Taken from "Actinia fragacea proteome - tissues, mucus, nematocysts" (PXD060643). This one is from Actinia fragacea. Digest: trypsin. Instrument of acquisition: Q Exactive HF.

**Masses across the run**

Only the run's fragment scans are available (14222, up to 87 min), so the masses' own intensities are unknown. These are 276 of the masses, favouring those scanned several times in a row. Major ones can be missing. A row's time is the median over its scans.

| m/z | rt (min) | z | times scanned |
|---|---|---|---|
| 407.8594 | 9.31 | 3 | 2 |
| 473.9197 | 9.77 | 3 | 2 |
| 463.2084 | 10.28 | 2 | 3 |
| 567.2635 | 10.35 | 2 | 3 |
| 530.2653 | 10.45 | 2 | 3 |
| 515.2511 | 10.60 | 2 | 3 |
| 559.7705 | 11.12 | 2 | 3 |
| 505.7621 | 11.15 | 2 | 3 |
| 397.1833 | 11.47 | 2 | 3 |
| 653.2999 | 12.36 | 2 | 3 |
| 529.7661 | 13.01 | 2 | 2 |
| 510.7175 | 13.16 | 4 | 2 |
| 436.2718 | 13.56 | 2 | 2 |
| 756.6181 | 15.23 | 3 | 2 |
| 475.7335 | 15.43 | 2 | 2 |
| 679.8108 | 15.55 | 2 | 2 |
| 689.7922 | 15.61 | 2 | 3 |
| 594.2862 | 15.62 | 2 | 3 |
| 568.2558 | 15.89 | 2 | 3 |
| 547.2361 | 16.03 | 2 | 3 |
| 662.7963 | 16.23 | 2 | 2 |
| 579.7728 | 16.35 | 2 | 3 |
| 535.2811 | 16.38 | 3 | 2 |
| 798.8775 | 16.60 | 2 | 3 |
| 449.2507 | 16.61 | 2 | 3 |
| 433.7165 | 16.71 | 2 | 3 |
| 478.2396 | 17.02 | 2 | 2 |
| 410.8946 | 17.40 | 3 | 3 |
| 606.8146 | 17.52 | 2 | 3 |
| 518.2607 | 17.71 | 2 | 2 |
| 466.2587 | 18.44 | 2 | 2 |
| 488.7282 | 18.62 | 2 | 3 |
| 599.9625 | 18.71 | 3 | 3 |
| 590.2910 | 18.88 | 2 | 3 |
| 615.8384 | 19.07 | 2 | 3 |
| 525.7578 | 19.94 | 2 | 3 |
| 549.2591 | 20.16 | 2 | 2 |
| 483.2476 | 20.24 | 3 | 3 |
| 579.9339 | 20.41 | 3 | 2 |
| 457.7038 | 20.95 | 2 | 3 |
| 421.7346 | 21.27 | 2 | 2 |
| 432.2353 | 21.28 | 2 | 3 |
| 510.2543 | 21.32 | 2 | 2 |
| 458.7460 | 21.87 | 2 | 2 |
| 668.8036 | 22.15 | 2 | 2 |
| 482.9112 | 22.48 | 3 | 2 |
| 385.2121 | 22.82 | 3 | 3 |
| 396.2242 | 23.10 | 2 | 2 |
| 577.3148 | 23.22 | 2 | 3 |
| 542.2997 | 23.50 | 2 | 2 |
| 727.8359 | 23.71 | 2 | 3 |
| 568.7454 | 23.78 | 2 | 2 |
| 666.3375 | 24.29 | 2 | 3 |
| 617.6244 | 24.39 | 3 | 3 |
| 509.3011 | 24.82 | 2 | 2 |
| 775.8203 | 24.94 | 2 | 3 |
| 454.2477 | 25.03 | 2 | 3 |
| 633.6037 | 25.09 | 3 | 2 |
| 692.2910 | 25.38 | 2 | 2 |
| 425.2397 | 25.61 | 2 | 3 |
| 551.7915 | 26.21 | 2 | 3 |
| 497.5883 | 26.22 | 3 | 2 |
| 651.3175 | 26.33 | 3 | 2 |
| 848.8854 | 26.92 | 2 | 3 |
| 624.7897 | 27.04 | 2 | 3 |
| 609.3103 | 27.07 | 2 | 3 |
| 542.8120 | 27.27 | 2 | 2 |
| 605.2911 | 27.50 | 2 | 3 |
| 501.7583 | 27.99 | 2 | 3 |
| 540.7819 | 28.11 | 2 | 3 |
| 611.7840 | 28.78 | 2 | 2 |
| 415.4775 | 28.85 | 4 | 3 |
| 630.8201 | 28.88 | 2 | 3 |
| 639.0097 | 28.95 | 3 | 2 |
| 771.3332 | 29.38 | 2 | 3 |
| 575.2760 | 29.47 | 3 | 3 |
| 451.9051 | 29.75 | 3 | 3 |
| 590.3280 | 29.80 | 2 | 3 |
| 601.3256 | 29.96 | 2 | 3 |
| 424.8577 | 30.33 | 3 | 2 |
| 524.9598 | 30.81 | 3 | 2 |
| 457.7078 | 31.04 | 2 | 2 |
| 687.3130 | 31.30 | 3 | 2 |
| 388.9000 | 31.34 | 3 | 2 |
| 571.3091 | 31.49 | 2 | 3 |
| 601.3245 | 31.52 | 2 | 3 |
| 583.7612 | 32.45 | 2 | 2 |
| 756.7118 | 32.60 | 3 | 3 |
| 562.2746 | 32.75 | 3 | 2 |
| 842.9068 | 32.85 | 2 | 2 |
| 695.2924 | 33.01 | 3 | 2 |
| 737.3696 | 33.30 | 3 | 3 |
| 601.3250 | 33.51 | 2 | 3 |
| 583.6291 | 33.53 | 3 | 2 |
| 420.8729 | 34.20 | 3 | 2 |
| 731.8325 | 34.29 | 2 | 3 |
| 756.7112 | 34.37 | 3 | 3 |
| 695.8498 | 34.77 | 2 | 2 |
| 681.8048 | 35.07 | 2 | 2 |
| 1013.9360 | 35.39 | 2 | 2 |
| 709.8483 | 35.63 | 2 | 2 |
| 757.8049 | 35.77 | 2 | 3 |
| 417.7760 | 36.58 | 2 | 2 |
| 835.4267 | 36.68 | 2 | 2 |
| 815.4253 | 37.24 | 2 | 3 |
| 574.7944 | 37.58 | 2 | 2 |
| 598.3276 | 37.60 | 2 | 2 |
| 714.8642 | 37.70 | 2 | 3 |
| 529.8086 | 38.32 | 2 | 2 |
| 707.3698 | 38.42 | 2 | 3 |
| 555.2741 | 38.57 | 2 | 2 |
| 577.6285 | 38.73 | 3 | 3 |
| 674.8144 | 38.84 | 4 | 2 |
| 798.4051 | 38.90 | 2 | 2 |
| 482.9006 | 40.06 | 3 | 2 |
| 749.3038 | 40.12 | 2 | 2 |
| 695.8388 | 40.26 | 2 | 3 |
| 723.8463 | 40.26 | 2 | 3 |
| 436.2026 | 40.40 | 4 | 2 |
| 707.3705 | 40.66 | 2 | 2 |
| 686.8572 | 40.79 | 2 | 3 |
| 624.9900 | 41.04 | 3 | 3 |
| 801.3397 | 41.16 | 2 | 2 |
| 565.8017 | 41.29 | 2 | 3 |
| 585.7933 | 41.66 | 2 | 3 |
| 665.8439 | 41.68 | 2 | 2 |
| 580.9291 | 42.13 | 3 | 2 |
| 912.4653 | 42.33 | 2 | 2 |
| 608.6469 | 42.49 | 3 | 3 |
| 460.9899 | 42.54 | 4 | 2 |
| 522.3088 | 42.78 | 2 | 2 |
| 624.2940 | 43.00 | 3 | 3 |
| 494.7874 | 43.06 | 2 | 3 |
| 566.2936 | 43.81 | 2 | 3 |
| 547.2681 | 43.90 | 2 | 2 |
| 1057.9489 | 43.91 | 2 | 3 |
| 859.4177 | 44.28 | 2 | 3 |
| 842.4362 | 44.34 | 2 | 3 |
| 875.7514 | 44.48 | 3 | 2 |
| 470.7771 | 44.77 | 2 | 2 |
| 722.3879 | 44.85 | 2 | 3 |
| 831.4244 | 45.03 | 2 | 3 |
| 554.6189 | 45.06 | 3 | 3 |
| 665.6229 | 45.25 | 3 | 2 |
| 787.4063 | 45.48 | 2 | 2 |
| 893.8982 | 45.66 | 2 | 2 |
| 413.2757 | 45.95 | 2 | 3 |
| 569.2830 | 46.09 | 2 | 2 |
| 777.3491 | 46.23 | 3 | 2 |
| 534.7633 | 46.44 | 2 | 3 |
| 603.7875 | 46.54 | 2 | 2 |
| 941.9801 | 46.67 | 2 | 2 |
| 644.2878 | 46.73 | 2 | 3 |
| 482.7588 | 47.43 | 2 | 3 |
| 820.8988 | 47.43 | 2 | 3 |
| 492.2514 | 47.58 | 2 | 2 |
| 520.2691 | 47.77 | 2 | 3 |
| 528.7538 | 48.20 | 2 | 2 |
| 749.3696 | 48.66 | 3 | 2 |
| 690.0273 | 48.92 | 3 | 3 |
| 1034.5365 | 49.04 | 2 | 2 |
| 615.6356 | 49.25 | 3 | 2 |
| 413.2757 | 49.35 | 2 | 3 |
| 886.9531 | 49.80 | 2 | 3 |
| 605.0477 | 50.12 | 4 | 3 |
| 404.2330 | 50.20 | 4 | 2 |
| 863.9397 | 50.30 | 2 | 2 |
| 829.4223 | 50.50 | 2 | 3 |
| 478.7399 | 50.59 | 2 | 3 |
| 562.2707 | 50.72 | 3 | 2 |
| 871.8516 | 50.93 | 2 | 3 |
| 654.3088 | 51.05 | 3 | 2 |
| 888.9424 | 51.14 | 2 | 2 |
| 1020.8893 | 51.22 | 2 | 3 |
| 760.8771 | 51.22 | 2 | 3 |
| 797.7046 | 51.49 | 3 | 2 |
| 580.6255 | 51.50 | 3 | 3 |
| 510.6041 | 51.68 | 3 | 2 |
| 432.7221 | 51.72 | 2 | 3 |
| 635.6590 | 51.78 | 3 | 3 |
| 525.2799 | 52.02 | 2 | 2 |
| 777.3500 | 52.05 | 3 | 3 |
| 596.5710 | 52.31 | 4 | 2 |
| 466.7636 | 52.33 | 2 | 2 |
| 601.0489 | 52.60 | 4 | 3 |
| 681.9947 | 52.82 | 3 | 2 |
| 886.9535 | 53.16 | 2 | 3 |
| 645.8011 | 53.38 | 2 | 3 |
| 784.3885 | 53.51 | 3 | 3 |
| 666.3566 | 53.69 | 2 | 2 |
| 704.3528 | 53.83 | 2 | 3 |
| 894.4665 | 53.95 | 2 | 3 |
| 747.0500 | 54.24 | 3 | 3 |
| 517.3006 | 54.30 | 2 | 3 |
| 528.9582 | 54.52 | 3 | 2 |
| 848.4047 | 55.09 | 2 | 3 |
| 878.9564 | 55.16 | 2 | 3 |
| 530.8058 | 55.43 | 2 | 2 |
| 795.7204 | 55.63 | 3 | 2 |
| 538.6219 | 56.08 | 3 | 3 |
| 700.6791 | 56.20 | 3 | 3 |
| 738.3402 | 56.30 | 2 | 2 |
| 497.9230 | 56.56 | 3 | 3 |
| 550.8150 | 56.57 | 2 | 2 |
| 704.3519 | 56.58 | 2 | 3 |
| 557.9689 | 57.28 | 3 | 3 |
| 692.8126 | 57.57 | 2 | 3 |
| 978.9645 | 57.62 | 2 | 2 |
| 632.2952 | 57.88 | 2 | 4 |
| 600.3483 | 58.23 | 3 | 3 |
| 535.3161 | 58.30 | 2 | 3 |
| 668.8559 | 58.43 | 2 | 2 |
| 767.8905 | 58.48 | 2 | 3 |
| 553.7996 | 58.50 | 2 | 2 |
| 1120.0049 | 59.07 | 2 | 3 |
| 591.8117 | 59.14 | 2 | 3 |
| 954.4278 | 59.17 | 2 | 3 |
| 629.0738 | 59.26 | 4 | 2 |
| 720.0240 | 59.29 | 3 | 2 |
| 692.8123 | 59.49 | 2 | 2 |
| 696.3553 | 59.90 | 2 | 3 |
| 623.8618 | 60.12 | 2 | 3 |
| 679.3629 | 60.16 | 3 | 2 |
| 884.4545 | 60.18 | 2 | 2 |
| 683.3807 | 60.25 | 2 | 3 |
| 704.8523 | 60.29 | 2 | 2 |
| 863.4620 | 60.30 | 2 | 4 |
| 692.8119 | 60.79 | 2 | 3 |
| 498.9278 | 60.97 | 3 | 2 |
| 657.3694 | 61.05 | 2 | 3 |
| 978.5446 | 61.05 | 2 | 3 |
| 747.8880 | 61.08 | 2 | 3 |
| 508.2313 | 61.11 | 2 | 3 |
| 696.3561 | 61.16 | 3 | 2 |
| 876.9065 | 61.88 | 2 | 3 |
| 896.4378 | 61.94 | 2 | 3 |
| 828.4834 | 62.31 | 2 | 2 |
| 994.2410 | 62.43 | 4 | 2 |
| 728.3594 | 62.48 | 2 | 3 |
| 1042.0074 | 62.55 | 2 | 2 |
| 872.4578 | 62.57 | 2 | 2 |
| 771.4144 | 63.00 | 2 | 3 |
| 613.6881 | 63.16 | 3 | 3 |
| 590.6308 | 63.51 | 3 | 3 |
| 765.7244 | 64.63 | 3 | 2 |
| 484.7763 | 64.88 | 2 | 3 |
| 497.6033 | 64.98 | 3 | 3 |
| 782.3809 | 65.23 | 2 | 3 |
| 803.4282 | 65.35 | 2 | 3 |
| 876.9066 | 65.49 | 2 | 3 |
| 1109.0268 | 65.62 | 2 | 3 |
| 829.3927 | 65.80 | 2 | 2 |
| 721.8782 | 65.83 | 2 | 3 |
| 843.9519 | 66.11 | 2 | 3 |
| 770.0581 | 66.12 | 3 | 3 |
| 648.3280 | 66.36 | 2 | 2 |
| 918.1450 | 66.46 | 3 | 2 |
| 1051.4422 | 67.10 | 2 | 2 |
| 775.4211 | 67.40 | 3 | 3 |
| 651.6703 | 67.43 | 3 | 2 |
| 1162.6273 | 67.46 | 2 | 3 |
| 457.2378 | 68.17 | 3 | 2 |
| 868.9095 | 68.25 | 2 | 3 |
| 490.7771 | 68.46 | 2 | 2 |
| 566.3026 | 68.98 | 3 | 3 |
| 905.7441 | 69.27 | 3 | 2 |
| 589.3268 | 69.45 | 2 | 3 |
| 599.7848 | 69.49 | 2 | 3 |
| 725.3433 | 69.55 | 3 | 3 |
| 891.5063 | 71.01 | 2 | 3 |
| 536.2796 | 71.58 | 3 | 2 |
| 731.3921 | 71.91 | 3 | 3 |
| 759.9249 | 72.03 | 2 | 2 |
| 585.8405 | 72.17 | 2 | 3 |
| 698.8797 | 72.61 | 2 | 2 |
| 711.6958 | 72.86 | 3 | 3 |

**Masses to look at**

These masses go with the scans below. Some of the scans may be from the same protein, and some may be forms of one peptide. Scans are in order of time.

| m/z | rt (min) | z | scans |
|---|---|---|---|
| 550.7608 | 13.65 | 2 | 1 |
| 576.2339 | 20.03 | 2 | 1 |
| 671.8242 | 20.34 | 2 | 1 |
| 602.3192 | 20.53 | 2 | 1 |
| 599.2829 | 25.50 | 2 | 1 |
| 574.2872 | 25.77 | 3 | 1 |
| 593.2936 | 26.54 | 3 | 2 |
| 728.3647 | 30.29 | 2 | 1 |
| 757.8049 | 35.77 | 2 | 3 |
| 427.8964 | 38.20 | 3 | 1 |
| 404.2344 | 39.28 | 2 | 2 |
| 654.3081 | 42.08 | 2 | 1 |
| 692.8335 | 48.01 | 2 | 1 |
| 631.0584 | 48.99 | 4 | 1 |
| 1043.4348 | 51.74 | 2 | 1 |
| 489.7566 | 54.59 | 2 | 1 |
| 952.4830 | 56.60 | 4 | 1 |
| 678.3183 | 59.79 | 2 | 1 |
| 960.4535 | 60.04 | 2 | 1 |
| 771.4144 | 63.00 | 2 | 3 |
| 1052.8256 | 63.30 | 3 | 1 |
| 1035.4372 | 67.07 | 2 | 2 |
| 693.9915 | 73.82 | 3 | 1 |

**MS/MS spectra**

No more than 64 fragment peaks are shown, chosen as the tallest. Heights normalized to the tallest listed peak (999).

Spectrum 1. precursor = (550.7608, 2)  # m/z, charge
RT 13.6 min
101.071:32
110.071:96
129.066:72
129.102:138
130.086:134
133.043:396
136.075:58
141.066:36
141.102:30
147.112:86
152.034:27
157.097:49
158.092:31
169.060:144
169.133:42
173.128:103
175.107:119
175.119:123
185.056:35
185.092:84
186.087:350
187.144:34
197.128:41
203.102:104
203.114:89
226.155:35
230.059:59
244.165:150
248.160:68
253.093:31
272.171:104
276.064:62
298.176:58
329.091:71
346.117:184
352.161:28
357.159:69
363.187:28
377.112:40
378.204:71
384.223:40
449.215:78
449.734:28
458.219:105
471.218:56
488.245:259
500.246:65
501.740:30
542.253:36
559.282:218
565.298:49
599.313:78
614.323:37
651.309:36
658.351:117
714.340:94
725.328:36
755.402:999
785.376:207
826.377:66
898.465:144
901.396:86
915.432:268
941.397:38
Peak assignments: 175.119 (y1 +R), 488.245 (y4 +PSE), 559.282 (y5 +A), 658.351 (y6 +V), 755.402 (y7 +P), 378.204 (y7++), 915.432 (y8 +C(+57.02)), 458.219 (y8++), 186.087 (b2 +GQ), 346.117 (b3 +C(+57.02)), 471.218 (y4-NH3), 449.215 (y8-H2O++), 169.060 (b2-NH3), 329.091 (b3-NH3), 158.092 (a2), 157.097 (int. PS-CO), 169.133 (int. PV-CO), 185.092 (int. PS), 197.128 (int. PV), 357.159 (int. C(+57.02)PV), 101.071 (imm(Q)), 133.043 (imm(C(cam)))
Best hit: GQC(+57.02)PVAPSER (prob. 99%)

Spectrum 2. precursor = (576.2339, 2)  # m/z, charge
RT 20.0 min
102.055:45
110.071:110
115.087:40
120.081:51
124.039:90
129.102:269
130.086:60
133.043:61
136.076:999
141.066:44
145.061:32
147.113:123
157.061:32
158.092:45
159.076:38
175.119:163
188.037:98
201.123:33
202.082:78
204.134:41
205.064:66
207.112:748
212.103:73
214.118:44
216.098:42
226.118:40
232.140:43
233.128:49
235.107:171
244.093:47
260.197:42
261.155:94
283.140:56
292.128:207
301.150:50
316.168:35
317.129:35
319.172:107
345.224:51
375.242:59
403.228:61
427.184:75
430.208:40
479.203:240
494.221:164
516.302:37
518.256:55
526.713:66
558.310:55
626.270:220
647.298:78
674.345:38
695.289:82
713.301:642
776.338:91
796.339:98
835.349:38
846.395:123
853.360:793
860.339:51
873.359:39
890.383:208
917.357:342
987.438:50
Peak assignments: 175.119 (y1 +R), 232.140 (y2 +G), 319.172 (y3 +S), 479.203 (y4 +C(+57.02)), 626.270 (y5 +F), 713.301 (y6 +S), 860.339 (y7 +M(+15.99)), 917.357 (y8 +G), 235.107 (b2 +AY), 292.128 (b3 +G), 158.092 (y1-NH3), 695.289 (y6-H2O), 796.339 (y7-CH4SO), 853.360 (y8-CH4SO), 207.112 (a2), 145.061 (int. SG), 205.064 (int. GM(+15.99)), 120.081 (imm(F)), 133.043 (imm(C(cam))), 136.076 (imm(Y))
Best hit: AYGM(+15.99)SFC(+57.02)SGR (prob. 99%)

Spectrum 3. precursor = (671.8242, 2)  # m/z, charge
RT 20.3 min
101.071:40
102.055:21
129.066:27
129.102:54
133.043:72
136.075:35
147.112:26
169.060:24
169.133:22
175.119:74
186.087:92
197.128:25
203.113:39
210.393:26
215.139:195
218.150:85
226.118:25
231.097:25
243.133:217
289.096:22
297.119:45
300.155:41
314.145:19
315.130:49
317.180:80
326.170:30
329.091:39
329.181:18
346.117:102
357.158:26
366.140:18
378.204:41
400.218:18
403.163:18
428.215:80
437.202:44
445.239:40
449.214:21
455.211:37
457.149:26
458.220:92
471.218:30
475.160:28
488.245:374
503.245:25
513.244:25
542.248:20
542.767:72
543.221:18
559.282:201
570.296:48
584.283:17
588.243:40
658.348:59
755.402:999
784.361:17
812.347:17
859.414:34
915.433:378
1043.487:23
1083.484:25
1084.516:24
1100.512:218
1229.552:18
Compared with scan 1, the neutral mass is about 242.13 Da heavier. Recurring here: scan 1's y1, y4, y5, y6, y7, y7++, y8 and y8++. Shifted by that mass: scan 1's b2 to 428.215 (b4 here), b3 to 588.243 (b5 here).
Peak assignments: 175.119 (y1 +R), 488.245 (y4 +PSE), 559.282 (y5 +A), 658.348 (y6 +V), 755.402 (y7 +P), 378.204 (y7++), 915.433 (y8 +C(+57.02)), 458.220 (y8++), 1043.487 (y9 +Q), 1100.512 (y10 +G), 1229.552 (y11 +E), 243.133 (b2 +LE), 300.155 (b3 +G), 428.215 (b4 +Q), 588.243 (b5 +C(+57.02)), 784.361 (b7 +PV), 471.218 (y4-NH3), 449.214 (y8-H2O++), 513.244 (y9-H2O++), 1083.484 (y10-NH3), 215.139 (a2), 400.218 (a4), 169.133 (int. PV-CO), 186.087 (int. GQ), 197.128 (int. PV), 289.096 (int. QC(+57.02)), 297.119 (int. EGQ-H2O), 315.130 (int. EGQ), 346.117 (int. GQC(+57.02)), 357.158 (int. C(+57.02)PV), 475.160 (int. EGQC(+57.02)), 101.071 (imm(Q)), 102.055 (imm(E)), 133.043 (imm(C(cam)))
Best hit: LEGQC(+57.02)PVAPSER (prob. 99%)

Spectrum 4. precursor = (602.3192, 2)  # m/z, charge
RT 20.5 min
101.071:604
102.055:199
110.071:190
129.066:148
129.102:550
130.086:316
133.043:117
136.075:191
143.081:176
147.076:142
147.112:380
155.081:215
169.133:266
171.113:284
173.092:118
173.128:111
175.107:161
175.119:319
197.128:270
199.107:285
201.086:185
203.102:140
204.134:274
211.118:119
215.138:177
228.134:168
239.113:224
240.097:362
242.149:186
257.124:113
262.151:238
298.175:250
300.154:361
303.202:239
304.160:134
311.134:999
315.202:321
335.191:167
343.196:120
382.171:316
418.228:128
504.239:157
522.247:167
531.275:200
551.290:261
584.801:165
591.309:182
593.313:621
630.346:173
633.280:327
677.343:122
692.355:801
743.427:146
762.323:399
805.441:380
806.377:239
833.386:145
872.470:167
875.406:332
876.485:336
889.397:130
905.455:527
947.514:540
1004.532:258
Peak assignments: 175.119 (y1 +R), 262.151 (y2 +S), 591.309 (y5 +TVE), 692.355 (y6 +T), 805.441 (y7 +I), 876.485 (y8 +A), 947.514 (y9 +A), 257.124 (b2 +QQ), 239.113 (b2-H2O), 240.097 (b2-NH3), 311.134 (b3-NH3), 382.171 (b4-NH3), 101.071 (a1), 593.313 (precursor-H2O++), 102.055 (imm(E))
Best hit: QQAAITTVESR (prob. 99%)

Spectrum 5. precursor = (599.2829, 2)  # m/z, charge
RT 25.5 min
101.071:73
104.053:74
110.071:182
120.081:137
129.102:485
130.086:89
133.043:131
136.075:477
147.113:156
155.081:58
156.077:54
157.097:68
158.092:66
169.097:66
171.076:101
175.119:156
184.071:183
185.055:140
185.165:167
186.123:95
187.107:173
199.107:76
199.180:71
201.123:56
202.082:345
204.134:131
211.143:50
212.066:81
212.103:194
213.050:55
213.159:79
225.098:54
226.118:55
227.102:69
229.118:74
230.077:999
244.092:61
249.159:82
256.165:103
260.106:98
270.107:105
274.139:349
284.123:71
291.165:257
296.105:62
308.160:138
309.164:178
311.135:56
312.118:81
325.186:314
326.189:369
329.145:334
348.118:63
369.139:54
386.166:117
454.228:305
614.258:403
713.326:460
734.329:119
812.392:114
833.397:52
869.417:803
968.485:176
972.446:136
Peak assignments: 147.113 (y1 +K), 204.134 (y2 +G), 291.165 (y3 +S), 454.228 (y4 +Y), 614.258 (y5 +C(+57.02)), 713.326 (y6 +V), 812.392 (y7 +V), 869.417 (y8 +G), 968.485 (y9 +V), 230.077 (b2 +ND), 329.145 (b3 +V), 386.166 (b4 +G), 129.102 (y1-H2O), 130.086 (y1-NH3), 186.123 (y2-H2O), 187.107 (y2-NH3), 274.139 (y3-NH3), 212.066 (b2-H2O), 213.050 (b2-NH3), 311.135 (b3-H2O), 312.118 (b3-NH3), 369.139 (b4-NH3), 202.082 (a2), 157.097 (int. VG), 256.165 (int. VGV), 260.106 (int. VC(+57.02)), 133.043 (imm(C(cam))), 136.075 (imm(Y))
Best hit: NDVGVVC(+57.02)YSGK (prob. 99%)

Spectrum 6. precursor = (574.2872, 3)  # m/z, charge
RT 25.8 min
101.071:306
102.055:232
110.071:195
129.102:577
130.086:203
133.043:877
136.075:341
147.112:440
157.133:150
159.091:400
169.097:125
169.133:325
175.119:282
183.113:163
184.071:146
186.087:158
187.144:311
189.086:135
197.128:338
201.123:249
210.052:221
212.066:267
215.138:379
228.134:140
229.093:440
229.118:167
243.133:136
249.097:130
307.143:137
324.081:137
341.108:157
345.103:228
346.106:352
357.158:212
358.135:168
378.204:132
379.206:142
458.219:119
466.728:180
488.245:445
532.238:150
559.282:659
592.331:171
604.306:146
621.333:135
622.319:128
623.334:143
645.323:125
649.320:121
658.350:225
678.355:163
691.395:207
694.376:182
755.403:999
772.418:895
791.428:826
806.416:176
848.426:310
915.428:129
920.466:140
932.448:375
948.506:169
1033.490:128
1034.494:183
Compared with scan 3, this peptide measures about 378.21 Da heavier. The peaks in common include scan 3's y1, y4, y5, y6, y7, y7++, y8 and y8++. Shifted by that mass: scan 3's b2 to 621.333 (b5 here), b3 to 678.355 (b6 here), b4 to 806.416 (b7 here).
Peak assignments: 175.119 (y1 +R), 488.245 (y4 +PSE), 559.282 (y5 +A), 658.350 (y6 +V), 755.403 (y7 +P), 378.204 (y7++), 915.428 (y8 +C(+57.02)), 458.219 (y8++), 379.206 (b3 +QHL), 621.333 (b5 +LE), 678.355 (b6 +G), 806.416 (b7 +Q), 249.097 (b2-NH3), 604.306 (b5-NH3), 101.071 (a1), 357.158 (int. C(+57.02)PV), 102.055 (imm(E)), 110.071 (imm(H)), 133.043 (imm(C(cam)))
Best hit: QHLLEGQC(+57.02)PVAPSER (prob. 99%)

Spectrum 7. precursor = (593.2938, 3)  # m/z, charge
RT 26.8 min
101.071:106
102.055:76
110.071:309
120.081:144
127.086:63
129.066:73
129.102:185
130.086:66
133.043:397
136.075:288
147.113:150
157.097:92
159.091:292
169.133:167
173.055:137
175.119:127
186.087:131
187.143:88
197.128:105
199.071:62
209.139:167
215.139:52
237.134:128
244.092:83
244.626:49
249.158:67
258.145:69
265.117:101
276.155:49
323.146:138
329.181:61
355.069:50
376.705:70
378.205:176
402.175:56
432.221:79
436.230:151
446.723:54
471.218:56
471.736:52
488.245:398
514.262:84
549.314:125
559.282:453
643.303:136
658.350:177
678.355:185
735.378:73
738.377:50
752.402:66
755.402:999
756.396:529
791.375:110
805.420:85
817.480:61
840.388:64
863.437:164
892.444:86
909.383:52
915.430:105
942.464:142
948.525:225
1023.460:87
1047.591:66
Compared with scan 6, this peptide measures about 57.02 Da heavier. The peaks in common include scan 6's y1, y4, y5, y6, y7, y7++ and y8. Moved by the same mass: scan 6's b3 to 436.230 (b4 here), b5 to 678.355 (b6 here), b6 to 735.378 (b7 here), b7 to 863.437 (b8 here).
Peak assignments: 175.119 (y1 +R), 488.245 (y4 +PSE), 244.626 (y4++), 559.282 (y5 +A), 658.350 (y6 +V), 755.402 (y7 +P), 378.205 (y7++), 915.430 (y8 +C(+57.02)), 186.087 (b2 +GQ), 323.146 (b3 +H), 436.230 (b4 +L), 549.314 (b5 +L), 678.355 (b6 +E), 735.378 (b7 +G), 863.437 (b8 +Q), 432.221 (b8++), 1023.460 (b9 +C(+57.02)), 471.218 (y4-NH3), 738.377 (y7-NH3), 169.133 (int. PV-CO), 197.128 (int. PV), 101.071 (imm(Q)), 102.055 (imm(E)), 110.071 (imm(H)), 133.043 (imm(C(cam)))
Best hit: GQHLLEGQC(+57.02)PVAPSER (prob. 99%)

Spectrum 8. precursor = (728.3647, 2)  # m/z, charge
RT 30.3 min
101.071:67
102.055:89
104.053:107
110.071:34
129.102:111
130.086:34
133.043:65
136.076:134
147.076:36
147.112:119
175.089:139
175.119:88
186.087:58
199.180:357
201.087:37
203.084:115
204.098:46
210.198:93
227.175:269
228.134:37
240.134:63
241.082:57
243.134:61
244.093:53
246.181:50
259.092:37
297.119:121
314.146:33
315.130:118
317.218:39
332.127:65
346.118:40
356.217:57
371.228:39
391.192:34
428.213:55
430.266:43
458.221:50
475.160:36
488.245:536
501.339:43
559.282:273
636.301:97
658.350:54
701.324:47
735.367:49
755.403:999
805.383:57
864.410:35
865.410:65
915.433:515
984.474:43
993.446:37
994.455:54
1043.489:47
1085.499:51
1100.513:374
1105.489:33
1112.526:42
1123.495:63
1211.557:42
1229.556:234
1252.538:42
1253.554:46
Compared with scan 3, the neutral mass is about 113.08 Da heavier. Shared peaks include that scan's y5, y6, y7, y8, y8++, y9, y10 and y11. Moved by the same mass: that scan's b2 to 356.217 (b3 here), b5 to 701.324 (b6 here).
Peak assignments: 175.119 (y1 +R), 391.192 (y3 +SE), 488.245 (y4 +P), 559.282 (y5 +A), 658.350 (y6 +V), 755.403 (y7 +P), 915.433 (y8 +C(+57.02)), 458.221 (y8++), 1043.489 (y9 +Q), 1100.513 (y10 +G), 1229.556 (y11 +E), 227.175 (b2 +LL), 356.217 (b3 +E), 701.324 (b6 +GQC(+57.02)), 199.180 (a2), 186.087 (int. GQ), 243.134 (int. LE), 297.119 (int. EGQ-H2O), 315.130 (int. EGQ), 346.118 (int. GQC(+57.02)), 428.213 (int. LEGQ), 475.160 (int. EGQC(+57.02)), 101.071 (imm(Q)), 102.055 (imm(E)), 133.043 (imm(C(cam)))
Best hit: LLEGQC(+57.02)PVAPSER (prob. 99%)

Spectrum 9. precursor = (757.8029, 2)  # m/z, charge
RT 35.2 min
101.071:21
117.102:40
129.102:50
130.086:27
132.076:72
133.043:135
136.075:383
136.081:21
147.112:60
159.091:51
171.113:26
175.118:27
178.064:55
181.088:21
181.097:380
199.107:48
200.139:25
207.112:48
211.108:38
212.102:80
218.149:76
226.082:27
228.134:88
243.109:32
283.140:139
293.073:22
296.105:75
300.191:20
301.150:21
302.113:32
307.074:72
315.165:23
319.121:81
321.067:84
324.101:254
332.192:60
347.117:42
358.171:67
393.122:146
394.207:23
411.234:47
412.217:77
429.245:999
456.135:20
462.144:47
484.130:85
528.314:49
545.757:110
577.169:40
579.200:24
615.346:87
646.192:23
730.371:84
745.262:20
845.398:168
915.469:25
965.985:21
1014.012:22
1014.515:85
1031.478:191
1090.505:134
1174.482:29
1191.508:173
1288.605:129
Peak assignments: 147.112 (y1 +K), 218.149 (y2 +A), 332.192 (y3 +N), 429.245 (y4 +P), 528.314 (y5 +V), 615.346 (y6 +S), 730.371 (y7 +D), 845.398 (y8 +D), 1031.478 (y9 +W), 1191.508 (y10 +C(+57.02)), 324.101 (b2 +YC(+57.02)), 484.130 (b3 +C(+57.02)), 129.102 (y1-H2O), 130.086 (y1-NH3), 200.139 (y2-H2O), 315.165 (y3-NH3), 411.234 (y4-H2O), 412.217 (y4-NH3), 1174.482 (y10-NH3), 296.105 (a2), 456.135 (a3), 212.102 (int. PN), 283.140 (int. PNA), 293.073 (int. C(+57.02)C(+57.02)-CO), 302.113 (int. WD), 319.121 (int. C(+57.02)W-CO), 321.067 (int. C(+57.02)C(+57.02)), 347.117 (int. C(+57.02)W), 462.144 (int. C(+57.02)WD), 577.169 (int. C(+57.02)WDD), 133.043 (imm(C(cam))), 136.075 (imm(Y)), 159.091 (imm(W))
Best hit: YC(+57.02)C(+57.02)WDDSVPNAK (prob. 99%)

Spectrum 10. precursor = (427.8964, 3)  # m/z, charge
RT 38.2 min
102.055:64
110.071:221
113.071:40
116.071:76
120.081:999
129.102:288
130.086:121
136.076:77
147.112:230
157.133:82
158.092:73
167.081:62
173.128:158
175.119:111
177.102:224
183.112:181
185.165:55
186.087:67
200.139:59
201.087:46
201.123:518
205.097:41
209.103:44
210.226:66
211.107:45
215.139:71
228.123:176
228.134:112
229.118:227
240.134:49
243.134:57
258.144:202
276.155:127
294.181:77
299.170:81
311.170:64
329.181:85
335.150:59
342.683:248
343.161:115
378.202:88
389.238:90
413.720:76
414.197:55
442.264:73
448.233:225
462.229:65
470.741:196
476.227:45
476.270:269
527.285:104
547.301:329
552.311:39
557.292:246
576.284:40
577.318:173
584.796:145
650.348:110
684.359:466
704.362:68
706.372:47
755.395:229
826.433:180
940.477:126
Peak assignments: 175.119 (y1 +R), 335.150 (y2 +C(+57.02)), 448.233 (y3 +I), 547.301 (y4 +V), 684.359 (y5 +H), 342.683 (y5++), 755.395 (y6 +A), 378.202 (y6++), 826.433 (y7 +A), 413.720 (y7++), 940.477 (y8 +N), 470.741 (y8++), 584.796 (y10++ +DL), 229.118 (b2 +LD), 527.285 (b5 +LNA), 158.092 (y1-NH3), 462.229 (y8-NH3++), 576.284 (y10-NH3++), 211.107 (b2-H2O), 201.123 (a2), 186.087 (int. NA), 200.139 (int. LN-CO), 209.103 (int. AH), 228.134 (int. LN), 299.170 (int. LNA), 343.161 (int. DLN), 414.197 (int. DLNA), 110.071 (imm(H))
Best hit: LDLNAAHVIC(+57.02)R (prob. 99%)

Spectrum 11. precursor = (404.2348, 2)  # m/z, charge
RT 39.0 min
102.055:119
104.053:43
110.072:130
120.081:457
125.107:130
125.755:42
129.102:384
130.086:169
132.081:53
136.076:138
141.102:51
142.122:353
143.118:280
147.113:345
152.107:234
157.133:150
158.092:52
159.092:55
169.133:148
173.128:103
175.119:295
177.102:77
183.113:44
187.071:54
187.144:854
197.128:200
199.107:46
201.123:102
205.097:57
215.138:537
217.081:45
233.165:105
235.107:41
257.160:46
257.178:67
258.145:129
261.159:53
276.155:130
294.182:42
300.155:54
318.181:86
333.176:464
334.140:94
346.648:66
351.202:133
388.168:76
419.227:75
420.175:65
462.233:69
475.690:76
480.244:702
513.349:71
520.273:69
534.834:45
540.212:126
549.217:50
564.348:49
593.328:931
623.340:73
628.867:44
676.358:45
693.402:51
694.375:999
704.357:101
Peak assignments: 147.113 (y1 +K), 276.155 (y2 +E), 333.176 (y3 +G), 480.244 (y4 +F), 593.328 (y5 +L), 694.375 (y6 +T), 215.138 (b2 +LT), 129.102 (y1-H2O), 130.086 (y1-NH3), 258.145 (y2-H2O), 462.233 (y4-H2O), 676.358 (y6-H2O), 197.128 (b2-H2O), 187.144 (a2), 177.102 (int. FG-CO), 187.071 (int. GE), 205.097 (int. FG), 233.165 (int. LF-CO), 261.159 (int. LF), 318.181 (int. LFG), 334.140 (int. FGE), 419.227 (int. TLFG), 102.055 (imm(E)), 120.081 (imm(F))
Best hit: LTLFGEK (prob. 98%)

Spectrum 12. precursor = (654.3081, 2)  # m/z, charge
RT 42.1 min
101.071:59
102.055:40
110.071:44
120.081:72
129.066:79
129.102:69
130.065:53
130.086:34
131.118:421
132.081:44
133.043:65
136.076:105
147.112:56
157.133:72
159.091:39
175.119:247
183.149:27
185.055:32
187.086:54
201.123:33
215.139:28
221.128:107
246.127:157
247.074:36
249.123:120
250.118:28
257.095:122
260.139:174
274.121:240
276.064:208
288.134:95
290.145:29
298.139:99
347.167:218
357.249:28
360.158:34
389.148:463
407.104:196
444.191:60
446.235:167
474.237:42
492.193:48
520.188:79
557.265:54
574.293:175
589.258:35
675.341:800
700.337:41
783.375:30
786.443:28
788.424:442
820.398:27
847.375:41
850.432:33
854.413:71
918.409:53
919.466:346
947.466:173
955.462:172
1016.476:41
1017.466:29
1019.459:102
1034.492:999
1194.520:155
Peak assignments: 175.119 (y1 +R), 290.145 (y2 +D), 347.167 (y3 +G), 446.235 (y4 +V), 574.293 (y5 +Q), 675.341 (y6 +T), 788.424 (y7 +L), 919.466 (y8 +M), 1034.492 (y9 +D), 1194.520 (y10 +C(+57.02)), 274.121 (b2 +LC(+57.02)), 389.148 (b3 +D), 520.188 (b4 +M), 557.265 (y5-NH3), 1016.476 (y9-H2O), 1017.466 (y9-NH3), 246.127 (a2), 492.193 (a4), 215.139 (int. LT), 247.074 (int. DM), 276.064 (int. C(+57.02)D), 360.158 (int. DML), 407.104 (int. C(+57.02)DM), 474.237 (int. MLTQ), 101.071 (imm(Q)), 133.043 (imm(C(cam)))
Best hit: LC(+57.02)DMLTQVGDR (prob. 99%)
Probably co-isolated: TWTAM(+15.99)NTYFR (2+), giving 288.134 (b2), 700.337 (y5), 847.375 (y6), 918.409 (y7), 1019.459 (y8)

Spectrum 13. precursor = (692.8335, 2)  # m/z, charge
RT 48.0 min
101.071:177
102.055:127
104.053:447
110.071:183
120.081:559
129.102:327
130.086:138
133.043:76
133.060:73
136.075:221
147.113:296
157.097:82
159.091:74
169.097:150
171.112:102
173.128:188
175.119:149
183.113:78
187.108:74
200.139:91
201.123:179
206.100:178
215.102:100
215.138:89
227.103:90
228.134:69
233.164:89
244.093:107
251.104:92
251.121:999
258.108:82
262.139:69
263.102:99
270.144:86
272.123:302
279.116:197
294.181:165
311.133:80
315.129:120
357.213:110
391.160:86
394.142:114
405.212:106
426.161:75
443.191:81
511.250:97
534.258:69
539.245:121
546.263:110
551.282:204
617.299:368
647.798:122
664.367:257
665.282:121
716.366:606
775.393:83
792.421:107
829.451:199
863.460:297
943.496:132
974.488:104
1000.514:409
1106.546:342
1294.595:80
Peak assignments: 147.113 (y1 +K), 294.181 (y2 +F), 551.282 (y4 +QE), 664.367 (y5 +I), 792.421 (y6 +Q), 863.460 (y7 +A), 1106.546 (y9 +DQ), 279.116 (b2 +MF), 394.142 (b3 +D), 129.102 (y1-H2O), 130.086 (y1-NH3), 405.212 (y3-H2O), 534.258 (y4-NH3), 775.393 (y6-NH3), 974.488 (y8-NH3), 251.121 (a2), 244.093 (int. DQ), 258.108 (int. QE), 263.102 (int. FD), 315.129 (int. DQA), 391.160 (int. FDQ), 443.191 (int. DQAQ), 101.071 (imm(Q)), 102.055 (imm(E)), 104.053 (imm(M)), 120.081 (imm(F))
Best hit: MFDQAQIQEFK (prob. 99%)

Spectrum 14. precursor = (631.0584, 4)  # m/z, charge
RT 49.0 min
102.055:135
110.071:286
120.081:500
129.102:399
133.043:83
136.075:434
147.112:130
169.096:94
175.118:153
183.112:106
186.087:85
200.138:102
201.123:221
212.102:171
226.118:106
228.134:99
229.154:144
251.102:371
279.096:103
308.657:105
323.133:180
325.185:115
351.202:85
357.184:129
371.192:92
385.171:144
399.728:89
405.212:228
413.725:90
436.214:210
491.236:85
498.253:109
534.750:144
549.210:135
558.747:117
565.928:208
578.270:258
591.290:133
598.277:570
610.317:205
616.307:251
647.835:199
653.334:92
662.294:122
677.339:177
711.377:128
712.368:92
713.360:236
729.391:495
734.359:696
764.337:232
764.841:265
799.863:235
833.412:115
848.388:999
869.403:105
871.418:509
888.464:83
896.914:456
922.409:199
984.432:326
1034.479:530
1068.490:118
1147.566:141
Peak assignments: 175.118 (y1 +R), 491.236 (y4 +GVC(+57.02)), 578.270 (y5 +S), 677.339 (y6 +V), 734.359 (y7 +G), 871.418 (y8 +H), 436.214 (y8++), 1034.479 (y9 +Y), 1147.566 (y10 +I), 764.337 (y13++ +GC(+57.02)Y), 799.863 (y14++ +A), 848.388 (y15++ +P), 565.928 (y15+++), 896.914 (y16++ +P), 598.277 (y16+++), 405.212 (b3 +FKE), 616.307 (b5 +PN), 308.657 (b5++), 729.391 (b6 +L), 413.725 (b7++ +P), 711.377 (b6-H2O), 712.368 (b6-NH3), 169.096 (int. PA), 200.138 (int. NL-CO), 212.102 (int. PN), 226.118 (int. PAG), 228.134 (int. NL), 325.185 (int. PNL), 549.210 (int. PAGC(+57.02)Y), 662.294 (int. PAGC(+57.02)YI), 102.055 (imm(E)), 110.071 (imm(H)), 120.081 (imm(F)), 133.043 (imm(C(cam))), 136.075 (imm(Y)), 764.841 (y13++ M+1)
Best hit: FKEPNLPPAGC(+57.02)YIYHGVSGVC(+57.02)R (prob. 99%)

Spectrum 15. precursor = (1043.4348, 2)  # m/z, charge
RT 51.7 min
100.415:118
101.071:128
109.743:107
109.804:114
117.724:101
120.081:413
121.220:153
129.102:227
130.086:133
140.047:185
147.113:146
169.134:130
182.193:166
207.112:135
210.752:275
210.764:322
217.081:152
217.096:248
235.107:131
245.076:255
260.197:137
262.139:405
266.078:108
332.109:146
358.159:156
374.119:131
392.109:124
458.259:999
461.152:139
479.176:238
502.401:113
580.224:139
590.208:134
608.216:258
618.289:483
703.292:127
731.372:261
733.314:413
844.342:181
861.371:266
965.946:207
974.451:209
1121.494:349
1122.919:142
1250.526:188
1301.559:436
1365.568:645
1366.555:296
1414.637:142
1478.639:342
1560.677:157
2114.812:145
Peak assignments: 147.113 (y1 +K), 262.139 (y2 +D), 458.259 (y4 +PV), 618.289 (y5 +C(+57.02)), 733.314 (y6 +D), 861.371 (y7 +Q), 974.451 (y8 +L), 1121.494 (y9 +M(+15.99)), 1250.526 (y10 +E), 1365.568 (y11 +D), 1478.639 (y12 +I), 235.107 (b2 +FS), 479.176 (b4 +ED), 608.216 (b5 +E), 129.102 (y1-H2O), 130.086 (y1-NH3), 844.342 (y7-NH3), 1301.559 (y11-CH4SO), 1414.637 (y12-CH4SO), 217.096 (b2-H2O), 590.208 (b5-H2O), 703.292 (b6-H2O), 207.112 (a2), 580.224 (a5), 217.081 (int. SE), 245.076 (int. ED), 332.109 (int. SED), 358.159 (int. DEI), 374.119 (int. EDE), 392.109 (int. DEM(+15.99)), 461.152 (int. SEDE), 101.071 (imm(Q)), 120.081 (imm(F))
Best hit: FSEDEIDEM(+15.99)LQDC(+57.02)PVDK (prob. 99%)

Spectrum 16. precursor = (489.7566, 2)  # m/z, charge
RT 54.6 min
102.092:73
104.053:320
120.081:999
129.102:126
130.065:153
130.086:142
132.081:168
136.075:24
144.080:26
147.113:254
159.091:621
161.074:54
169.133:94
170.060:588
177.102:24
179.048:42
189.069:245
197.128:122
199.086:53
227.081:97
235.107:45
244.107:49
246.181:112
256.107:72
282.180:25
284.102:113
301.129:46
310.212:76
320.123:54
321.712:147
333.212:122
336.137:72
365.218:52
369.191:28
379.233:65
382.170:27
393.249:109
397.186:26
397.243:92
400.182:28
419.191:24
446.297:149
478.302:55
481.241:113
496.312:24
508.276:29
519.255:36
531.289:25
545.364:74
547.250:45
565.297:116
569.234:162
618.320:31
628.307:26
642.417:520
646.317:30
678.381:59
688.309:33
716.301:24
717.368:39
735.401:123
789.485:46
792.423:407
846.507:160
Peak assignments: 147.113 (y1 +K), 246.181 (y2 +V), 393.249 (y3 +F), 508.276 (y4 +D), 565.297 (y5 +G), 678.381 (y6 +L), 735.401 (y7 +G), 792.423 (y8 +G), 244.107 (b2 +WG), 301.129 (b3 +G), 129.102 (y1-H2O), 130.086 (y1-NH3), 481.241 (precursor-NH3++), 320.123 (int. GDF), 419.191 (int. GDFV), 120.081 (imm(F)), 159.091 (imm(W))
Best hit: WGGLGDFVK (prob. 99%)

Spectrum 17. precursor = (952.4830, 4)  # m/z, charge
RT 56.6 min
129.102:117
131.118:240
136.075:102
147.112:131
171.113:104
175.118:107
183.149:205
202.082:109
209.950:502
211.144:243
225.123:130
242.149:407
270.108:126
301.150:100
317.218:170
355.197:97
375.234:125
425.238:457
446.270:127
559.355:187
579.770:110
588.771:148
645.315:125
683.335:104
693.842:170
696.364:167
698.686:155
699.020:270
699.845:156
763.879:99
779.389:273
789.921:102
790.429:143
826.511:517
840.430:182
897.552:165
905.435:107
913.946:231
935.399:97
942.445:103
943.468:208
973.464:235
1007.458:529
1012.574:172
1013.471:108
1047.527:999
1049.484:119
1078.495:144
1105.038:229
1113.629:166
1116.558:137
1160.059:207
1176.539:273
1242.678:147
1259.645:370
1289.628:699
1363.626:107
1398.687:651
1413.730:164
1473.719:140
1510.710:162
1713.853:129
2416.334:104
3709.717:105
Peak assignments: 147.112 (y1 +K), 317.218 (y3 +GL), 779.389 (y7), 1398.687 (y13), 699.845 (y13++), 763.879 (y14++ +Q), 913.946 (y17++ +SNV), 1047.527 (y20++ +PGI), 698.686 (y20+++), 1105.038 (y21++ +D), 1259.645 (y24++ +PIV), 242.149 (b2 +LQ), 1013.471 (b8), 1176.539 (b9 +Y), 588.771 (b9++), 1289.628 (b10 +I), 645.315 (b10++), 693.842 (b11++ +P), 1713.853 (b14 +IVD), 129.102 (y1-H2O), 905.435 (y17-NH3++), 225.123 (b2-NH3), 579.770 (b9-H2O++), 171.113 (int. GI), 183.149 (int. IP-CO), 202.082 (int. SN), 211.144 (int. IP), 270.108 (int. DPG), 301.150 (int. SNV), 355.197 (int. PGIS), 425.238 (int. PIVD), 136.075 (imm(Y)), 699.020 (y20+++ M+1)
Best hit: LQTQYNQHYIPIVDPGISNVQPSGSYKPYSDGLK (prob. 90%)

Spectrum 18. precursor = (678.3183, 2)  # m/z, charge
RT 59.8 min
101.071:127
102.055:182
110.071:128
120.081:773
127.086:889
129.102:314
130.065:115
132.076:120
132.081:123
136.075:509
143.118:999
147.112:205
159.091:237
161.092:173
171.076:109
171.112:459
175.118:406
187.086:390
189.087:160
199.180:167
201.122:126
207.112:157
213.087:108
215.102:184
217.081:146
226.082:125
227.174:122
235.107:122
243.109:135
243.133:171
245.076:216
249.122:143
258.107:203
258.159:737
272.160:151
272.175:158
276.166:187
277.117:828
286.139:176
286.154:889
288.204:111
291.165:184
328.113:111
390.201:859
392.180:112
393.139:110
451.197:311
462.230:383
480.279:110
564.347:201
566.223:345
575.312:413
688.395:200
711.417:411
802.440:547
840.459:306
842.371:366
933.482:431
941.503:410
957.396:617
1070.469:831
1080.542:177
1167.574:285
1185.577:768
Peak assignments: 147.112 (y1 +K), 291.165 (y3 +SG), 451.197 (y4 +C(+57.02)), 566.223 (y5 +D), 842.371 (y7 +YL), 957.396 (y8 +D), 1070.469 (y9 +L), 286.154 (b2 +VW), 129.102 (y1-H2O), 258.159 (a2), 392.180 (int. LDY), 136.075 (imm(Y)), 159.091 (imm(W))
Best hit: VWLDYLDC(+57.02)SGK (prob. 99%)

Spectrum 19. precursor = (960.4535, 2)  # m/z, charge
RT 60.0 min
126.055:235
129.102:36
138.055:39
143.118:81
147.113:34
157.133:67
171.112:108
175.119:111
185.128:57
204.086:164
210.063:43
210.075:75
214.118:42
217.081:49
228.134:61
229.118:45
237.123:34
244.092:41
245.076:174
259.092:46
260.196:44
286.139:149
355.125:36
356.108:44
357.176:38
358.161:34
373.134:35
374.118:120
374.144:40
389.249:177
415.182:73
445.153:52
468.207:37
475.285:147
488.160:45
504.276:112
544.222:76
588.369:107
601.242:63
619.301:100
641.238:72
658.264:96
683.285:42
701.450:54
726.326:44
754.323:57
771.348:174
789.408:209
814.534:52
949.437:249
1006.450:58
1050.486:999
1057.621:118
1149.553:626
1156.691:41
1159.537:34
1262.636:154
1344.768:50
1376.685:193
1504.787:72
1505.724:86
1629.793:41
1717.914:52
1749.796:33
Peak assignments: 175.119 (y1 +R), 389.249 (y3 +TI), 504.276 (y4 +D), 619.301 (y5 +D), 789.408 (y7 +GL), 949.437 (y8 +C(+57.02)), 1050.486 (y9 +T), 1149.553 (y10 +V), 1262.636 (y11 +L), 1376.685 (y12 +N), 1505.724 (y13 +E), 1749.796 (y15 +DE), 171.112 (b2 +AV), 286.139 (b3 +D), 415.182 (b4 +E), 544.222 (b5 +E), 658.264 (b6 +N), 771.348 (b7 +L), 641.238 (b6-NH3), 754.323 (b7-NH3), 143.118 (a2), 217.081 (int. DT), 228.134 (int. NL), 229.118 (int. LD), 244.092 (int. EN), 245.076 (int. DE), 259.092 (int. EE), 355.125 (int. EEN-H2O), 356.108 (int. DEE-H2O), 357.176 (int. ENL), 373.134 (int. EEN), 374.118 (int. DEE), 488.160 (int. DEEN)
Best hit: AVDEENLVTC(+57.02)GLDDTIR (prob. 99%)

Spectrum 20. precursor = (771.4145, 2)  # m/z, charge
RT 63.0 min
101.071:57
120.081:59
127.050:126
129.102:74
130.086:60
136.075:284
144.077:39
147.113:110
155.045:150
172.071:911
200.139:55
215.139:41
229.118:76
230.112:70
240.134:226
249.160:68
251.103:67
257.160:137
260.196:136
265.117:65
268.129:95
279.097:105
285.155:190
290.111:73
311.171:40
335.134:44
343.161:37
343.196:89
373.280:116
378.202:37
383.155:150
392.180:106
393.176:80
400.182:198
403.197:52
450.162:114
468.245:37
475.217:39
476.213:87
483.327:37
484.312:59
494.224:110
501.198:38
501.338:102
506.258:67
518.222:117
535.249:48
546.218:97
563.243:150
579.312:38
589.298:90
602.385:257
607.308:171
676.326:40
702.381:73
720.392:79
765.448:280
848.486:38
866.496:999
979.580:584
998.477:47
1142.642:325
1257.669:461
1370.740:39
Peak assignments: 147.113 (y1 +K), 260.196 (y2 +L), 373.280 (y3 +I), 501.338 (y4 +Q), 602.385 (y5 +T), 765.448 (y6 +Y), 866.496 (y7 +T), 979.580 (y8 +I), 1142.642 (y9 +Y), 1257.669 (y10 +D), 172.071 (b2 +GN), 285.155 (b3 +I), 400.182 (b4 +D), 563.243 (b5 +Y), 676.326 (b6 +I), 129.102 (y1-H2O), 130.086 (y1-NH3), 483.327 (y4-H2O), 484.312 (y4-NH3), 848.486 (y7-H2O), 155.045 (b2-NH3), 268.129 (b3-NH3), 383.155 (b4-NH3), 546.218 (b5-NH3), 144.077 (a2), 257.160 (a3), 535.249 (a5), 215.139 (int. IT), 229.118 (int. ID), 230.112 (int. TQ), 251.103 (int. DY-CO), 265.117 (int. TY), 279.097 (int. DY), 343.161 (int. NID), 343.196 (int. TQI), 378.202 (int. YIT), 392.180 (int. IDY), 393.176 (int. YTQ), 494.224 (int. TYTQ), 506.258 (int. YTQI), 101.071 (imm(Q)), 136.075 (imm(Y))
Best hit: GNIDYITYTQILK (prob. 99%)

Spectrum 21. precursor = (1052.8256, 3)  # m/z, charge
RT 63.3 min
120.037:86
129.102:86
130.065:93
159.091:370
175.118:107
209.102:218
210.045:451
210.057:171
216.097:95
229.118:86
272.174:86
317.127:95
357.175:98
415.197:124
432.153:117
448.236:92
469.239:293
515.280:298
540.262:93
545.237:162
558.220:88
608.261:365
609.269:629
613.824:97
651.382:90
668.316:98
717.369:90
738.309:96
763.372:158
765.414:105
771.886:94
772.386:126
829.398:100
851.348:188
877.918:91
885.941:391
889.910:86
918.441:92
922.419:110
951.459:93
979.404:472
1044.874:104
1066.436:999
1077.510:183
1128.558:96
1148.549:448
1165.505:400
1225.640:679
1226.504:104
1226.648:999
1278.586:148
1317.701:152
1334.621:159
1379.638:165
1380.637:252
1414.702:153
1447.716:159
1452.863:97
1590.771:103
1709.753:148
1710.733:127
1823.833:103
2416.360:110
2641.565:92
Peak assignments: 175.118 (y1 +R), 448.236 (y3 +C(+57.02)L), 608.261 (y4 +C(+57.02)), 851.348 (y6 +QD), 979.404 (y8 +GA), 1066.436 (y9 +S), 1165.505 (y10 +V), 1278.586 (y11 +L), 1379.638 (y12 +T), 1709.753 (y15 +DNT), 209.102 (b2 +AH), 717.369 (b7), 1077.510 (b10 +TC(+57.02)V), 1148.549 (b11 +A), 1334.621 (b12 +W), 1447.716 (b13 +L), 216.097 (int. SGA), 415.197 (int. WLD), 159.091 (imm(W)), 1380.637 (y12 M+1)
Best hit: AHPQSPVTC(+57.02)VAWLDNTTLVSGAQDC(+57.02)C(+57.02)LR (prob. 99%)

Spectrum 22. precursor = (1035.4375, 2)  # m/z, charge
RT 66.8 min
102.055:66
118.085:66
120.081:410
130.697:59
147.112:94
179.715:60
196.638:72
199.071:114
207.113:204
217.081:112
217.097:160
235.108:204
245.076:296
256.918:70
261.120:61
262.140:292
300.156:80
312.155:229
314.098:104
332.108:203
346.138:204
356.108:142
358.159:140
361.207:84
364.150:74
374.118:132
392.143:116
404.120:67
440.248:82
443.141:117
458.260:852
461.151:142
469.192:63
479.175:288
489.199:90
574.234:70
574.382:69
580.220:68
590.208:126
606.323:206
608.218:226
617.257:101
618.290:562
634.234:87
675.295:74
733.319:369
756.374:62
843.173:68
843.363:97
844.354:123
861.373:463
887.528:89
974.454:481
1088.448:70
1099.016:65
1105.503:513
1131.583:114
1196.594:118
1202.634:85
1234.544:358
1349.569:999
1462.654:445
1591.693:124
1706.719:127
Against scan 15, this peptide measures about 15.99 Da lighter. Shared peaks include scan 15's b5, y1, y2, y4, y5, y6, y7 and y8. Moved by the same mass: that scan's y9 to 1105.503, y10 to 1234.544, y11 to 1349.569, y12 to 1462.654.
Peak assignments: 147.112 (y1 +K), 262.140 (y2 +D), 361.207 (y3 +V), 458.260 (y4 +P), 618.290 (y5 +C(+57.02)), 733.319 (y6 +D), 861.373 (y7 +Q), 974.454 (y8 +L), 1105.503 (y9 +M), 1234.544 (y10 +E), 1349.569 (y11 +D), 1462.654 (y12 +I), 1591.693 (y13 +E), 1706.719 (y14 +D), 235.108 (b2 +FS), 364.150 (b3 +E), 479.175 (b4 +D), 608.218 (b5 +E), 440.248 (y4-H2O), 843.363 (y7-H2O), 844.354 (y7-NH3), 217.097 (b2-H2O), 346.138 (b3-H2O), 590.208 (b5-H2O), 207.113 (a2), 580.220 (a5), 199.071 (int. SE-H2O), 217.081 (int. SE), 245.076 (int. ED), 312.155 (int. PVD), 314.098 (int. SED-H2O), 332.108 (int. SED), 356.108 (int. EDE-H2O), 358.159 (int. DEI), 374.118 (int. EDE), 404.120 (int. QDC(+57.02)), 461.151 (int. SEDE), 489.199 (int. IDEM), 102.055 (imm(E)), 120.081 (imm(F))
Best hit: FSEDEIDEMLQDC(+57.02)PVDK (prob. 99%)

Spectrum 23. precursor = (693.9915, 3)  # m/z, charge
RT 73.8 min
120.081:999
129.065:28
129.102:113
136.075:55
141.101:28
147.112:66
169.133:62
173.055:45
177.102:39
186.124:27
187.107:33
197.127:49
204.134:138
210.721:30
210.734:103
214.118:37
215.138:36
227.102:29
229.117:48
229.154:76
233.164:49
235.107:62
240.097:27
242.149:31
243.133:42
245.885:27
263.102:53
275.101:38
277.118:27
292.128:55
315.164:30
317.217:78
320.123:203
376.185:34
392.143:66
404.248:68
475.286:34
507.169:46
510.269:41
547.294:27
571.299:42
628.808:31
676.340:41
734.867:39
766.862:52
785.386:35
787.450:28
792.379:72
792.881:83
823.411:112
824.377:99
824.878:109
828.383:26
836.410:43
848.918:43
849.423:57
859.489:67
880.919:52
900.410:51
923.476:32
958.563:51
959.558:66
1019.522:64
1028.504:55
Peak assignments: 147.112 (y1 +K), 204.134 (y2 +G), 317.217 (y3 +L), 404.248 (y4 +S), 475.286 (y5 +A), 785.386 (y7 +M(+15.99)Y), 900.410 (y8 +D), 1028.504 (y9 +K), 571.299 (y10++ +L), 628.808 (y11++ +D), 766.862 (y13++ +FE), 824.377 (y14++ +D), 880.919 (y15++ +I), 173.055 (b2 +DG), 320.123 (b3 +F), 129.102 (y1-H2O), 186.124 (y2-H2O), 187.107 (y2-NH3), 836.410 (y8-CH4SO), 734.867 (y13-CH4SO++), 792.379 (y14-CH4SO++), 848.918 (y15-CH4SO++), 292.128 (a3), 229.117 (int. ID), 235.107 (int. YA), 263.102 (int. DF), 277.118 (int. FE), 376.185 (int. FID), 392.143 (int. DFE), 507.169 (int. DFED), 120.081 (imm(F)), 136.075 (imm(Y)), 792.881 (y14-CH4SO++ M+1), 824.878 (y14++ M+1), 849.423 (y15-CH4SO++ M+1)
Best hit: DGFIDFEDLKDM(+15.99)YASLGK (prob. 99%)

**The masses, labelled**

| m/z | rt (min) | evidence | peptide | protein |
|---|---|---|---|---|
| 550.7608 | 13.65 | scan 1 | GQC(+57.02)PVAPSER | Trefoil factor 2-like (A0A6P8IY78) |
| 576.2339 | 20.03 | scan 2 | AYGM(+15.99)SFC(+57.02)SGR | Trefoil factor 2-like (A0A6P8IY78) |
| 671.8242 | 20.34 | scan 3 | LEGQC(+57.02)PVAPSER | Trefoil factor 2-like (A0A6P8IY78) |
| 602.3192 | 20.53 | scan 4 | QQAAITTVESR | Lysosomal alpha-glucosidase-like (A0A6P8J4W8) |
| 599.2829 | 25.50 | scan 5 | NDVGVVC(+57.02)YSGK | Deleted in malignant brain tumors 1 protein-like isoform X1 (A0A6P8ICZ4) |
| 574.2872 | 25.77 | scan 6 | QHLLEGQC(+57.02)PVAPSER | Trefoil factor 2-like (A0A6P8IY78) |
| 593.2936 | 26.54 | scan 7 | GQHLLEGQC(+57.02)PVAPSER | Trefoil factor 2-like (A0A6P8IY78) |
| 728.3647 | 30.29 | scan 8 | LLEGQC(+57.02)PVAPSER | Trefoil factor 2-like (A0A6P8IY78) |
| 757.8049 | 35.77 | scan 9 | YC(+57.02)C(+57.02)WDDSVPNAK | Trefoil factor 2-like (A0A6P8IY78) |
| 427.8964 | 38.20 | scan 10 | LDLNAAHVIC(+57.02)R | Deleted in malignant brain tumors 1 protein-like isoform X1 (A0A6P8ICZ4) |
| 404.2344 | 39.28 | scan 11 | LTLFGEK | Myosin regulatory light polypeptide 9-like (A0A6P8ILE7) |
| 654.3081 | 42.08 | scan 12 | LC(+57.02)DMLTQVGDR | Myosin regulatory light polypeptide 9-like (A0A6P8ILE7) |
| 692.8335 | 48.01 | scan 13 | MFDQAQIQEFK | Myosin regulatory light polypeptide 9-like (A0A6P8ILE7) |
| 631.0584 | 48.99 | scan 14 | FKEPNLPPAGC(+57.02)YIYHGVSGVC(+57.02)R | Trefoil factor 2-like (A0A6P8IY78) |
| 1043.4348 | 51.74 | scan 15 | FSEDEIDEM(+15.99)LQDC(+57.02)PVDK | Myosin regulatory light polypeptide 9-like (A0A6P8ILE7) |
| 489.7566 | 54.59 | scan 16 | WGGLGDFVK | Lysosomal alpha-glucosidase-like (A0A6P8J4W8) |
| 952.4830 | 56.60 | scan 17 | LQTQYNQHYIPIVDPGISNVQPSGSYKPYSDGLK | Lysosomal alpha-glucosidase-like (A0A6P8J4W8) |
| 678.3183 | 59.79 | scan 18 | VWLDYLDC(+57.02)SGK | Deleted in malignant brain tumors 1 protein-like isoform X1 (A0A6P8ICZ4) |
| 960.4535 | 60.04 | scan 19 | AVDEENLVTC(+57.02)GLDDTIR | Actin-interacting protein 1 (A0A6P8ICY5) |
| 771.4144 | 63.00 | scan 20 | GNIDYITYTQILK | Myosin regulatory light polypeptide 9-like (A0A6P8ILE7) |
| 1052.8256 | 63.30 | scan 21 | AHPQSPVTC(+57.02)VAWLDNTTLVSGAQDC(+57.02)C(+57.02)LR | Actin-interacting protein 1 (A0A6P8ICY5) |
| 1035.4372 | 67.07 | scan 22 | FSEDEIDEMLQDC(+57.02)PVDK | Myosin regulatory light polypeptide 9-like (A0A6P8ILE7) |
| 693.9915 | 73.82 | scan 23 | DGFIDFEDLKDM(+15.99)YASLGK | Myosin regulatory light polypeptide 9-like (A0A6P8ILE7) |

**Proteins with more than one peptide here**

- Scans 1, 2, 3, 6, 7, 8, 9 and 14: 8 peptides of Trefoil factor 2-like (LOC116305200, A0A6P8IY78, Actinia tenebrosa). These scans cover residues 75-90, 107-118, 121-142 and 152-161 of its 171 residues.
- Scans 4, 16 and 17: 3 peptides of Lysosomal alpha-glucosidase-like (LOC116308764, A0A6P8J4W8, Actinia tenebrosa). These scans cover residues 381-389, 391-424 and 775-785 of its 905 residues.
- Scans 5, 10 and 18: 3 peptides of Deleted in malignant brain tumors 1 protein-like isoform X1 (LOC116298698, A0A6P8ICZ4, Actinia tenebrosa). These scans cover residues 440-450, 518-528 and 690-700 of its 930 residues.
- Scans 11, 12, 13, 15, 20, 22 and 23: 6 peptides of Myosin regulatory light polypeptide 9-like (LOC116302469, A0A6P8ILE7, Actinia tenebrosa). These scans cover residues 24-34, 45-62, 87-93, 123-150 and 152-164 of its 177 residues.
- Scans 19 and 21: 2 peptides of Actin-interacting protein 1 (LOC116298675, A0A6P8ICY5, Actinia tenebrosa). These scans cover residues 373-389 and 574-601 of its 607 residues.